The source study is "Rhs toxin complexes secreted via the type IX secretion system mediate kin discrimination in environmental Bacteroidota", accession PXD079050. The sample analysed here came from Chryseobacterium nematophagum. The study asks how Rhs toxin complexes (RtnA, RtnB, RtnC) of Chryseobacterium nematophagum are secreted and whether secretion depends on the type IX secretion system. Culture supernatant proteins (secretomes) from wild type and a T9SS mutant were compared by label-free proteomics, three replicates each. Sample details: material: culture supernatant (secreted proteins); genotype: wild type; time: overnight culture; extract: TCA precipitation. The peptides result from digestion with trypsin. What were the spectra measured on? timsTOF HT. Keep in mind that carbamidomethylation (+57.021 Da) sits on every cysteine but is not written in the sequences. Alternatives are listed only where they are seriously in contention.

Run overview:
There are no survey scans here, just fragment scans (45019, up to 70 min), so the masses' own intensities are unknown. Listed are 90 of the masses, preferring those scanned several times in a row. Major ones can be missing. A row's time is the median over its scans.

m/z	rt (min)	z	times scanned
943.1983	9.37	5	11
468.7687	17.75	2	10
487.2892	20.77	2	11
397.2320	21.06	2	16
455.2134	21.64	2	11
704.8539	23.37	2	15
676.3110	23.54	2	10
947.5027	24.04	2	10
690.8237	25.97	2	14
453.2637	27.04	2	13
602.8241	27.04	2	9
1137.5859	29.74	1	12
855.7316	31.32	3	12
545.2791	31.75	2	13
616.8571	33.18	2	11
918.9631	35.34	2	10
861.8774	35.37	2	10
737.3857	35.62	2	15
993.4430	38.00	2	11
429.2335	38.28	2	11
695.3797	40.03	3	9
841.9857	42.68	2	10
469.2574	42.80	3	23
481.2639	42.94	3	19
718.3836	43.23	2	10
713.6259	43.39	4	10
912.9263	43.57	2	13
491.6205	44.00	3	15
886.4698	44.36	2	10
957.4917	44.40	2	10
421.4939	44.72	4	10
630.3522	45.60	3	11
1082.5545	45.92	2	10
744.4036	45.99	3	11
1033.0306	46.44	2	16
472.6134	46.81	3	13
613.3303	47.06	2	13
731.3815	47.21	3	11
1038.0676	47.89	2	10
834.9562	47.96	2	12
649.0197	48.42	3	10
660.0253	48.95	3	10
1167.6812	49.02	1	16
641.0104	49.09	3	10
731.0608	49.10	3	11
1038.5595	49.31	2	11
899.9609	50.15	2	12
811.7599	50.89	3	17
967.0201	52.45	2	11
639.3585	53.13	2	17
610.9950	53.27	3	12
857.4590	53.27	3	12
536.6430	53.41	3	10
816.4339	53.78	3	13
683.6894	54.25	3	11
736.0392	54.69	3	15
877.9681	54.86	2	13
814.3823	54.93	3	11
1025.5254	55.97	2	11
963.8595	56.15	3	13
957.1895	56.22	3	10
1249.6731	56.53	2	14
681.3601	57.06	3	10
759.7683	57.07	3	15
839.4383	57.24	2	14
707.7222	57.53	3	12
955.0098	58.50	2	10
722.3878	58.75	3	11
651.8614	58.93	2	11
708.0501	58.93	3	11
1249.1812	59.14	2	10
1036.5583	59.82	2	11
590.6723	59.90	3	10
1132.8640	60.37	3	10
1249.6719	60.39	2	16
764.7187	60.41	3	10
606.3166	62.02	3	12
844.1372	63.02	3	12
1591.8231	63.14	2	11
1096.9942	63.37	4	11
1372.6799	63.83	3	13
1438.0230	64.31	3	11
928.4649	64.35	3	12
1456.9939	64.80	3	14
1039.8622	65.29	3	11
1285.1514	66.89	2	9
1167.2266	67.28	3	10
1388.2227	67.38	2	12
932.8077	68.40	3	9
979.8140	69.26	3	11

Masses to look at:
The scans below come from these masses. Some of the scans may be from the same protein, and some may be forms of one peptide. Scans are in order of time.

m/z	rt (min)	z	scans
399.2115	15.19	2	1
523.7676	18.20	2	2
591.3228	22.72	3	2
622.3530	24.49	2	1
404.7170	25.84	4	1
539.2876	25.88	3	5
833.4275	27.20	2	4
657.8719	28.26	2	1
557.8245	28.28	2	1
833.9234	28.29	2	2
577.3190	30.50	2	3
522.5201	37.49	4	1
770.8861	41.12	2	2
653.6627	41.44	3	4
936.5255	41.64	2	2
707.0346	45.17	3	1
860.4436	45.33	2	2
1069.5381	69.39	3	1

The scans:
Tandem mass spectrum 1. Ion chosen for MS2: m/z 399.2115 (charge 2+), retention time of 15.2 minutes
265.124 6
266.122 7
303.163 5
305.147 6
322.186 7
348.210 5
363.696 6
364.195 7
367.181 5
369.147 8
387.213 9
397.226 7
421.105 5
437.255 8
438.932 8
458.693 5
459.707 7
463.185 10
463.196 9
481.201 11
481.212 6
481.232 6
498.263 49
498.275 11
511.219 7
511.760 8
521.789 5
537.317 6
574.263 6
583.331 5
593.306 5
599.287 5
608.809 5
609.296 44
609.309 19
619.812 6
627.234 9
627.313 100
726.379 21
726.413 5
Possible identities: {"AVEVHDK": "good, 95%"}
Source protein: Small ribosomal subunit protein bS1 (D1631_12990, A0A3M7L991)
Peak annotations: {"y(5)-H2O++": 305.147, "y(6)++": 363.696, "int EVHD": 481.201, "y(4)-NH3": 481.232, "y(4)": 498.263, "y(5)-H2O": 609.296, "y(5)": 627.313, "y(6)": 726.379}

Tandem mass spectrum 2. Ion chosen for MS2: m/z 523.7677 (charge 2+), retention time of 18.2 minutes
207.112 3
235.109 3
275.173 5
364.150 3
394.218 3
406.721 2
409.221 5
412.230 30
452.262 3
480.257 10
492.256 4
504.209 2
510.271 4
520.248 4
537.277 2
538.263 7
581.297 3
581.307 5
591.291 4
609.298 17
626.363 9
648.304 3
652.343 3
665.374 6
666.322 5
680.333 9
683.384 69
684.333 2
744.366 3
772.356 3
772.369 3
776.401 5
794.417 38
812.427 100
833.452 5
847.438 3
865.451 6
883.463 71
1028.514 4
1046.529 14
Possible identities: {"YAEGTIHAGK": "firm, 99%"}
Source protein: Small ribosomal subunit protein bS1 (D1631_12990, A0A3M7L991)
Peak annotations: {"a(2)": 207.112, "b(2)": 235.109, "y(3)": 275.173, "b(3)": 364.150, "y(4)-H2O": 394.218, "y(8)++": 406.721, "int GTIH": 409.221, "y(4)": 412.230, "b(5)-H2O": 504.209, "y(6)": 626.363, "y(7)-H2O": 665.374, "y(7)": 683.384, "a(7)": 744.366, "b(7)": 772.369, "y(8)-H2O": 794.417, "y(8)": 812.427, "y(9)-H2O": 865.451, "y(9)": 883.463, "p": 1046.529}

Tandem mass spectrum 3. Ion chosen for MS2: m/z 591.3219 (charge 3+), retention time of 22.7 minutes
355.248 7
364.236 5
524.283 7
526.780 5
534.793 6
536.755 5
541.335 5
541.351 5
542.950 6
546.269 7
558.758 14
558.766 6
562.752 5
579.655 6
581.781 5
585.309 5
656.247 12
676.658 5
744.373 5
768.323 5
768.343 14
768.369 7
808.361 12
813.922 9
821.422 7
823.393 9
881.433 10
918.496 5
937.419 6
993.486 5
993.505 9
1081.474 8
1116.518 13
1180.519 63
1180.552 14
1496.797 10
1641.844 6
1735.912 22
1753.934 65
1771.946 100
Possible identities: {"RVVVSHTGIFRDEEK": "good, 90%"}
Source protein: Small ribosomal subunit protein bS1 (D1631_12990, A0A3M7L991)
Peak annotations: {"b(3)": 355.248, "b(5)": 541.351, "p-H2O+++": 585.309, "y(6)": 823.393, "y(8)": 993.505, "b(13)": 1496.797, "p": 1771.946}

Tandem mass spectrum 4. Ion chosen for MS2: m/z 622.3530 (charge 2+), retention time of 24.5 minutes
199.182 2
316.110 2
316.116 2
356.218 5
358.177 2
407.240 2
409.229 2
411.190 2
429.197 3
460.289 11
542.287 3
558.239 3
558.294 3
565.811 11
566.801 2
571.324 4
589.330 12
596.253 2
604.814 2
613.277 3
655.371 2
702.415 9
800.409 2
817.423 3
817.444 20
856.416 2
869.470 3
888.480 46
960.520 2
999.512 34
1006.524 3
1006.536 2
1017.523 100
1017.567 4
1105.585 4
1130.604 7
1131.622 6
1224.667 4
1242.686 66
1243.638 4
Possible identities: {"LIEADIEGQKK": "firm, 99%"}
Source protein: Small ribosomal subunit protein bS1 (D1631_12990, A0A3M7L991)
Peak annotations: {"a(2)": 199.182, "int EAD": 316.116, "b(3)": 356.218, "y(7)++": 409.229, "int IEAD": 429.197, "y(4)": 460.289, "b(5)": 542.287, "y(10)++": 565.811, "y(5)-H2O": 571.324, "y(5)": 589.330, "b(6)": 655.371, "y(6)": 702.415, "y(7)-NH3": 800.409, "y(7)": 817.444, "y(8)": 888.480, "y(9)-H2O": 999.512, "y(9)": 1017.523, "y(10)": 1130.604}

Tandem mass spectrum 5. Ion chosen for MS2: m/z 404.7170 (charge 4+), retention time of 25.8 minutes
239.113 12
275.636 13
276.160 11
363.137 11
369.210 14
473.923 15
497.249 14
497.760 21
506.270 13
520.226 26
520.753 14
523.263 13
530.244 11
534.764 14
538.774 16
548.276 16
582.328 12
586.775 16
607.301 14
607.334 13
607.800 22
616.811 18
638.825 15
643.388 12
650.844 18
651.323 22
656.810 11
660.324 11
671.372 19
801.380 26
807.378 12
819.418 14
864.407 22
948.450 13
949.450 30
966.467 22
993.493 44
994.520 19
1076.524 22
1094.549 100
Possible identities: {"VVVSHTGIFRDEEK": "good, 90%"}
Source protein: Small ribosomal subunit protein bS1 (D1631_12990, A0A3M7L991)
Peak annotations: {"y(2)": 276.160, "y(8)++": 497.249, "y(13)+++": 506.270, "y(4)": 520.226, "y(9)-H2O++": 538.774, "y(10)-H2O++": 607.301, "y(10)-NH3++": 607.800, "y(8)": 993.493, "y(9)-H2O": 1076.524, "y(9)": 1094.549}

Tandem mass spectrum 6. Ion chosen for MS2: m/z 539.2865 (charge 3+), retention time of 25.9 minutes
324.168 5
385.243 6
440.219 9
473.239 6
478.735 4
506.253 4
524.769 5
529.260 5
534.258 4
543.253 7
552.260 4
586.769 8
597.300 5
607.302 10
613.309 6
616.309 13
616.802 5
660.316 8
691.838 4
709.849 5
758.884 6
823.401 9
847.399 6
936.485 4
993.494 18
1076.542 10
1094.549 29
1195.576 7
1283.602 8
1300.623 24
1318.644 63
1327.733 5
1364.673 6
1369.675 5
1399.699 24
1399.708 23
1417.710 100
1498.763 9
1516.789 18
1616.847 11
Against scan 3, the neutral mass is about 156.11 Da lighter. Recurring here: that scan's y(6) and y(8). Shifted by that mass: that scan's b(5) to 385.243 (b(4) here).
Possible identities: {"VVVSHTGIFRDEEK": "firm, 99%"}
Source protein: Small ribosomal subunit protein bS1 (D1631_12990, A0A3M7L991)
Peak annotations: {"int VSH": 324.168, "b(4)": 385.243, "y(11)+++": 440.219, "y(12)+++": 473.239, "y(10)-H2O++": 607.302, "y(10)++": 616.309, "y(13)++": 758.884, "y(6)": 823.401, "y(7)": 936.485, "y(8)": 993.494, "y(9)-H2O": 1076.542, "y(9)": 1094.549, "y(11)-H2O": 1300.623, "y(11)": 1318.644, "y(12)-H2O": 1399.699, "y(12)": 1417.710, "y(13)-H2O": 1498.763, "y(13)": 1516.789}

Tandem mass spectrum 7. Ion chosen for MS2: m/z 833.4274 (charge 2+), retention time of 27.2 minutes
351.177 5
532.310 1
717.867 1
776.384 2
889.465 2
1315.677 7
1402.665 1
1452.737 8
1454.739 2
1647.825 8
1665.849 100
Possible identities: {"VNHPSEILEDGQTVK": "good, 90%"}
Source protein: Small ribosomal subunit protein bS1 (D1631_12990, A0A3M7L991)
Peak annotations: {"b(3)": 351.177, "y(5)": 532.310, "y(13)-H2O++": 717.867, "y(7)": 776.384, "y(8)": 889.465, "y(12)": 1315.677, "b(13)-H2O": 1402.665, "y(13)": 1452.737, "p": 1665.849}

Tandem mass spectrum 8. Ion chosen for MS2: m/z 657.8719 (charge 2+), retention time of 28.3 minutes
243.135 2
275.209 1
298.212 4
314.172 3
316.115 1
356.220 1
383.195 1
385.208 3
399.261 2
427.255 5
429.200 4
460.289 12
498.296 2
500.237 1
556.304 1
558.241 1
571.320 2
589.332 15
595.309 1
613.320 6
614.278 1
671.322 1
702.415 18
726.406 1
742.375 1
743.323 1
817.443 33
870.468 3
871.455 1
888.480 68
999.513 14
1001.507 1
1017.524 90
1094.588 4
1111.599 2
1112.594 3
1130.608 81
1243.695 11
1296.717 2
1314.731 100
Relative to scan 4, the neutral mass is about 71.04 Da heavier. Shared peaks include scan 4's y(4), y(5), y(6), y(7), y(8), y(9) and y(10). Moved by the same mass: that scan's b(3) to 427.255 (b(4) here), b(5) to 613.320 (b(6) here), b(6) to 726.406 (b(7) here).
Possible identities: {"ALIEADIEGQKK": "firm, 99%"}
Source protein: Small ribosomal subunit protein bS1 (D1631_12990, A0A3M7L991)
Peak annotations: {"int IE": 243.135, "y(2)": 275.209, "b(3)": 298.212, "int IEA": 314.172, "int EAD": 316.115, "int LIE": 356.220, "a(4)": 399.261, "b(4)": 427.255, "int IEAD": 429.200, "y(4)": 460.289, "b(5)": 498.296, "y(5)-H2O": 571.320, "y(5)": 589.332, "b(6)-H2O": 595.309, "b(6)": 613.320, "y(6)": 702.415, "b(7)": 726.406, "y(7)": 817.443, "y(8)-H2O": 870.468, "y(8)-NH3": 871.455, "y(8)": 888.480, "y(9)-H2O": 999.513, "y(9)": 1017.524, "y(10)-H2O": 1112.594, "y(10)": 1130.608, "y(11)": 1243.695, "p": 1314.731}

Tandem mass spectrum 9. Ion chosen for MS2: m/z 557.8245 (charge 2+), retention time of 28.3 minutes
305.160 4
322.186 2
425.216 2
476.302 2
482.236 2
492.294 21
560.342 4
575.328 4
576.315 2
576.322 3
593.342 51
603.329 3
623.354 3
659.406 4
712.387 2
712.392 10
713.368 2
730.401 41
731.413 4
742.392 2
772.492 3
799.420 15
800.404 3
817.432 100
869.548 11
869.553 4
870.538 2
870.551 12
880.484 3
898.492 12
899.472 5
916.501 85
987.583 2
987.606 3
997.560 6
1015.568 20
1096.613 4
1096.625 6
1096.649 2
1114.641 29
Against scan 6, the neutral mass is about 501.20 Da lighter. Shifted by that mass: that scan's y(8) to 492.294 (y(4) here), y(9) to 593.342 (y(5) here), y(11) to 817.432 (y(7) here), y(12) to 916.501 (y(8) here), y(13) to 1015.568 (y(9) here).
Possible identities: {"VVVSHTGIFR": "firm, 99%"}
Source protein: Small ribosomal subunit protein bS1 (D1631_12990, A0A3M7L991)
Peak annotations: {"y(2)-NH3": 305.160, "y(2)": 322.186, "int VSHT": 425.216, "y(4)": 492.294, "y(5)-H2O": 575.328, "y(5)-NH3": 576.315, "y(5)": 593.342, "b(6)": 623.354, "y(6)-H2O": 712.387, "y(6)-NH3": 713.368, "y(6)": 730.401, "y(7)-H2O": 799.420, "y(7)-NH3": 800.404, "y(7)": 817.432, "y(8)-H2O": 898.492, "y(8)-NH3": 899.472, "y(8)": 916.501, "y(9)-H2O": 997.560, "y(9)": 1015.568, "p": 1114.641}

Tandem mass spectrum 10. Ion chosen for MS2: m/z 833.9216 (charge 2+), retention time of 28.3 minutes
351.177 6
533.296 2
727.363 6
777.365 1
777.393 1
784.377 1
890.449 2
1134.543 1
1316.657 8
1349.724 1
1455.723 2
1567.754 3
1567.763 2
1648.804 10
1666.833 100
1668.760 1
Compared with scan 7, the neutral mass is about 0.99 Da heavier. Shared peaks include that scan's b(3). Shifted by that mass: scan 7's y(5) to 533.296, y(7) to 777.365, y(8) to 890.449, y(12) to 1316.657.
Possible identities: {"VNHPSEILEDGQ(deam)TVK": "good, 85%"}
Source protein: Small ribosomal subunit protein bS1 (D1631_12990, A0A3M7L991)
Peak annotations: {"b(3)": 351.177, "y(5)": 533.296, "y(13)++": 727.363, "y(7)": 777.365, "b(7)": 777.393, "y(14)++": 784.377, "y(8)": 890.449, "b(10)": 1134.543, "y(12)": 1316.657, "y(14)": 1567.763, "p": 1666.833}

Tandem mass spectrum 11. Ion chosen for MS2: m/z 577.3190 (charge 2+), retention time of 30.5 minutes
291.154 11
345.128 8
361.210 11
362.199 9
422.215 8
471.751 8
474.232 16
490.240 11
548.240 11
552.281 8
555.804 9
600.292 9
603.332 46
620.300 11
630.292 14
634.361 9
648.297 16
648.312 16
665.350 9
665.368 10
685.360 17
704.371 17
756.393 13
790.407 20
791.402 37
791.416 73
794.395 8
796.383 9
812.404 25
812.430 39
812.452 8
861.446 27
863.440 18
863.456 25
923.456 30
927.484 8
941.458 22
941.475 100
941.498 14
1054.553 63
Possible identities: {"VIEFNKEFK": "firm, 99%"}
Source protein: Small ribosomal subunit protein bS1 (D1631_12990, A0A3M7L991)
Peak annotations: {"b(7)-NH3++": 422.215, "y(5)": 665.368, "y(6)": 812.430, "y(7)-H2O": 923.456, "y(7)": 941.475, "y(8)": 1054.553}

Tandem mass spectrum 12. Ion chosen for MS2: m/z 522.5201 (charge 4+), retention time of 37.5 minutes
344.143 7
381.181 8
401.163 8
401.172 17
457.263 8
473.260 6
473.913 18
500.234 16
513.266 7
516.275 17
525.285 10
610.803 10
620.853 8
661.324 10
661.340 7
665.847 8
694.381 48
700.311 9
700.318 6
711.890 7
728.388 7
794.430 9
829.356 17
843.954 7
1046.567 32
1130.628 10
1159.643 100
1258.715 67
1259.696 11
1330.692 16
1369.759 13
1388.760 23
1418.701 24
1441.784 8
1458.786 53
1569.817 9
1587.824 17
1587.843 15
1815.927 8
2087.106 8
Possible identities: {"VGDEVEAEVLTLDREERK": "firm, 99%"}
Source protein: Small ribosomal subunit protein bS1 (D1631_12990, A0A3M7L991)
Peak annotations: {"int DEV": 344.143, "b(4)": 401.163, "y(7)++": 473.260, "b(5)": 500.234, "y(10)-H2O++": 620.853, "y(11)++": 694.381, "b(7)": 700.318, "y(13)++": 794.430, "b(8)": 829.356, "y(14)++": 843.954, "y(8)": 1046.567, "y(9)": 1159.643, "y(10)": 1258.715, "y(11)-H2O": 1369.759, "y(12)-NH3": 1441.784, "y(12)": 1458.786, "y(13)-H2O": 1569.817, "y(13)": 1587.843, "y(15)": 1815.927}

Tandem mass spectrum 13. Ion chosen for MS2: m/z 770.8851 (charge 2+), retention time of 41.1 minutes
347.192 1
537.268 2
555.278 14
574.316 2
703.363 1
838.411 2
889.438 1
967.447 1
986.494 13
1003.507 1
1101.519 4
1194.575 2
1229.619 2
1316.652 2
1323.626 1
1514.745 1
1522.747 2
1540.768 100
Possible identities: {"(pyro)-QLSKDPWENIEAK": "firm, 99%"}
Source protein: Small ribosomal subunit protein bS1 (D1631_12990, A0A3M7L991)
Peak annotations: {"y(3)": 347.192, "b(5)-H2O": 537.268, "b(5)": 555.278, "y(5)": 574.316, "y(6)": 703.363, "b(7)": 838.411, "y(7)": 889.438, "b(8)": 967.447, "y(8)": 986.494, "y(9)": 1101.519, "b(10)": 1194.575, "y(10)": 1229.619, "y(11)": 1316.652, "b(11)": 1323.626, "p": 1540.768}

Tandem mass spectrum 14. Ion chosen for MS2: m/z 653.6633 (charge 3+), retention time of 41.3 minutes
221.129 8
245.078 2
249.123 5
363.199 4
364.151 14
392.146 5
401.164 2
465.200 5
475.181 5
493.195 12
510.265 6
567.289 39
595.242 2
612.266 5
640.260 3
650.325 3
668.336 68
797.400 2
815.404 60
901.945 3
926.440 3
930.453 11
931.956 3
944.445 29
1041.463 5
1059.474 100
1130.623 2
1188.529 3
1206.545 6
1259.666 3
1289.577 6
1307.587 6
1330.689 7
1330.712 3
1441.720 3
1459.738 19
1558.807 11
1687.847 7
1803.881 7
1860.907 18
Relative to scan 12, this peptide measures about 128.08 Da lighter. Shared peaks include scan 12's b(4). Shifted by that mass: scan 12's y(10) to 1130.623 (y(9) here), y(12) to 1330.689 (y(11) here), y(13) to 1459.738 (y(12) here), y(15) to 1687.847 (y(14) here).
Possible identities: {"VGDEVEAEVLTLDREER": "good, 90%"}
Source protein: Small ribosomal subunit protein bS1 (D1631_12990, A0A3M7L991)
Peak annotations: {"b(4)": 401.164, "y(15)++": 901.945, "y(16)++": 930.453, "y(9)": 1130.623, "y(10)": 1259.666, "y(11)": 1330.689, "y(12)-H2O": 1441.720, "y(12)": 1459.738, "y(13)": 1558.807, "y(14)": 1687.847}
Looks chimeric with: TFDEFTGFTSR, charge 2, m/z 654.30; its peaks: b(2) 249.123, y(3) 363.199, b(3) 364.151, b(4) 493.195, y(4) 510.265, y(5) 567.289, b(5) 640.260, y(6) 668.336, y(7) 815.404, y(8) 944.445, y(9) 1059.474, y(10) 1206.545

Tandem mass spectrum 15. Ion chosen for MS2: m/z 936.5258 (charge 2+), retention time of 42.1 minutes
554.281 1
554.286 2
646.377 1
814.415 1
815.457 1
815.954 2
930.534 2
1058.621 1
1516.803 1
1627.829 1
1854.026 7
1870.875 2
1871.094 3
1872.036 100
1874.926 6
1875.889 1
Possible identities: {"EIISQ(deam)LEKGQVLEGTVK": "good, 85%"}
Source protein: Small ribosomal subunit protein bS1 (D1631_12990, A0A3M7L991)
Peak annotations: {"b(5)-H2O": 554.281, "y(6)": 646.377, "b(7)": 814.415, "y(15)++": 815.457, "y(15)++ M+1": 815.954, "y(9)": 930.534, "y(10)": 1058.621, "y(14)": 1516.803, "p": 1872.036}

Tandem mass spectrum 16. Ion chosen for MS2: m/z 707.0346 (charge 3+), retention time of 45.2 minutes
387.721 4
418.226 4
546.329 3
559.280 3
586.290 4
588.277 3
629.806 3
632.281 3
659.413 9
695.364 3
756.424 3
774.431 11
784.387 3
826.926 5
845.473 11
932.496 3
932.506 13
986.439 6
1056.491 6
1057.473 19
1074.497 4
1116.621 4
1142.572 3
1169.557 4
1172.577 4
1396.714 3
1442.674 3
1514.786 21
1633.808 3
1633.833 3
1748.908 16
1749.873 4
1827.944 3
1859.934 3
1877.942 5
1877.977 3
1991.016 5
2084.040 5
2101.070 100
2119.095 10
Possible identities: {"QLEPHPWDALSADLKVGDK": "firm, 99%"}
Source protein: Small ribosomal subunit protein bS1 (D1631_12990, A0A3M7L991)
Peak annotations: {"y(7)++": 387.721, "y(4)": 418.226, "y(5)": 546.329, "b(5)-NH3": 588.277, "y(6)": 659.413, "y(7)-H2O": 756.424, "y(7)": 774.431, "y(8)": 845.473, "y(9)": 932.506, "b(8)-NH3": 986.439, "b(9)-H2O": 1056.491, "b(9)-NH3": 1057.473, "b(9)": 1074.497, "y(11)": 1116.621, "b(10)-H2O": 1169.557, "b(13)-H2O": 1442.674, "y(14)": 1514.786, "y(15)-H2O": 1633.833, "y(16)": 1748.908, "y(17)-H2O": 1859.934, "y(17)": 1877.942, "y(18)": 1991.016, "p": 2119.095}

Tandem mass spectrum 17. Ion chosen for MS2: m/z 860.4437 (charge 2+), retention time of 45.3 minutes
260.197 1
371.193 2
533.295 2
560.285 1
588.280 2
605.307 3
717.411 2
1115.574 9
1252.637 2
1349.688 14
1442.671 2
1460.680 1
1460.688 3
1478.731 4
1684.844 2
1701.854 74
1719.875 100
Against scan 16, this peptide measures about 399.21 Da lighter. Shifted by that mass: scan 16's y(6) to 260.197 (y(2) here), y(9) to 533.295 (y(5) here), y(11) to 717.411 (y(7) here), y(14) to 1115.574 (y(10) here), y(16) to 1349.688 (y(12) here).
Possible identities: {"QLEPHPWDALSADLK": "firm, 99%"}
Source protein: Small ribosomal subunit protein bS1 (D1631_12990, A0A3M7L991)
Peak annotations: {"y(2)": 260.197, "b(3)": 371.193, "y(5)": 533.295, "b(5)-NH3": 588.280, "b(5)": 605.307, "y(7)": 717.411, "y(10)": 1115.574, "y(11)": 1252.637, "y(12)": 1349.688, "b(13)-H2O": 1442.671, "b(13)": 1460.680, "y(13)": 1478.731, "p": 1719.875}

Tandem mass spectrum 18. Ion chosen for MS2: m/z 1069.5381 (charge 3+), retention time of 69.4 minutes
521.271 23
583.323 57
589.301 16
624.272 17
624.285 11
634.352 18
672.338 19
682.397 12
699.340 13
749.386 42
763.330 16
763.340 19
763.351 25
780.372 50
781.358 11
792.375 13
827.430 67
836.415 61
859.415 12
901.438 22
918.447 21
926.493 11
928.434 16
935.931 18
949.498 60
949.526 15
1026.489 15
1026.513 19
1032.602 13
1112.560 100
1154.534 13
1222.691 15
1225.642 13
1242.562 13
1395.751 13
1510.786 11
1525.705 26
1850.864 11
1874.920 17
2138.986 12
Possible identities: {"NFTNFGVFVELEEGIDGLIYISDLSWTK": "good, 90%"}
Source protein: Small ribosomal subunit protein bS1 (D1631_12990, A0A3M7L991)
Peak annotations: {"y(4)": 521.271, "b(5)": 624.272, "y(5)": 634.352, "y(6)": 749.386, "b(7)-NH3": 763.340, "b(7)": 780.372, "y(7)": 836.415, "y(8)": 949.498, "b(9)": 1026.513, "y(9)": 1112.560, "y(10)": 1225.642, "y(12)": 1395.751, "y(13)": 1510.786, "b(17)-H2O": 1850.864}

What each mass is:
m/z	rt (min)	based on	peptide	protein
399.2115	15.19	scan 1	AVEVHDK	Small ribosomal subunit protein bS1 (A0A3M7L991)
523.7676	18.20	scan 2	YAEGTIHAGK	Small ribosomal subunit protein bS1 (A0A3M7L991)
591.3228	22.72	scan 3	RVVVSHTGIFRDEEK	Small ribosomal subunit protein bS1 (A0A3M7L991)
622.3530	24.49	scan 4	LIEADIEGQKK	Small ribosomal subunit protein bS1 (A0A3M7L991)
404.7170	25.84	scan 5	VVVSHTGIFRDEEK	Small ribosomal subunit protein bS1 (A0A3M7L991)
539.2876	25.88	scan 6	VVVSHTGIFRDEEK	Small ribosomal subunit protein bS1 (A0A3M7L991)
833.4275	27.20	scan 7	VNHPSEILEDGQTVK	Small ribosomal subunit protein bS1 (A0A3M7L991)
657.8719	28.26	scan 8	ALIEADIEGQKK	Small ribosomal subunit protein bS1 (A0A3M7L991)
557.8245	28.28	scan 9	VVVSHTGIFR	Small ribosomal subunit protein bS1 (A0A3M7L991)
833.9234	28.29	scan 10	VNHPSEILEDGQ(deam)TVK	Small ribosomal subunit protein bS1 (A0A3M7L991)
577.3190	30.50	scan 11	VIEFNKEFK	Small ribosomal subunit protein bS1 (A0A3M7L991)
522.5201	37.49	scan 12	VGDEVEAEVLTLDREERK	Small ribosomal subunit protein bS1 (A0A3M7L991)
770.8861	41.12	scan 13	(pyro)-QLSKDPWENIEAK	Small ribosomal subunit protein bS1 (A0A3M7L991)
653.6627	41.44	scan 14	VGDEVEAEVLTLDREER	Small ribosomal subunit protein bS1 (A0A3M7L991)
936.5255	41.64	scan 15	EIISQ(deam)LEKGQVLEGTVK	Small ribosomal subunit protein bS1 (A0A3M7L991)
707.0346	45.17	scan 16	QLEPHPWDALSADLKVGDK	Small ribosomal subunit protein bS1 (A0A3M7L991)
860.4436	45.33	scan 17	QLEPHPWDALSADLK	Small ribosomal subunit protein bS1 (A0A3M7L991)
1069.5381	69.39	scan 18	NFTNFGVFVELEEGIDGLIYISDLSWTK	Small ribosomal subunit protein bS1 (A0A3M7L991)

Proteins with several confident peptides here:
- Scans 1, 2, 3, 4, 5, 6, 7, 8, 9, 10, 11, 12, 13, 14, 15, 16, 17 and 18: 16 peptides of Small ribosomal subunit protein bS1 (D1631_12990, A0A3M7L991). These scans cover residues 203-231, 259-273, 292-310, 355-372, 379-391, 404-431, 479-495 and 533-556 of its 595 residues.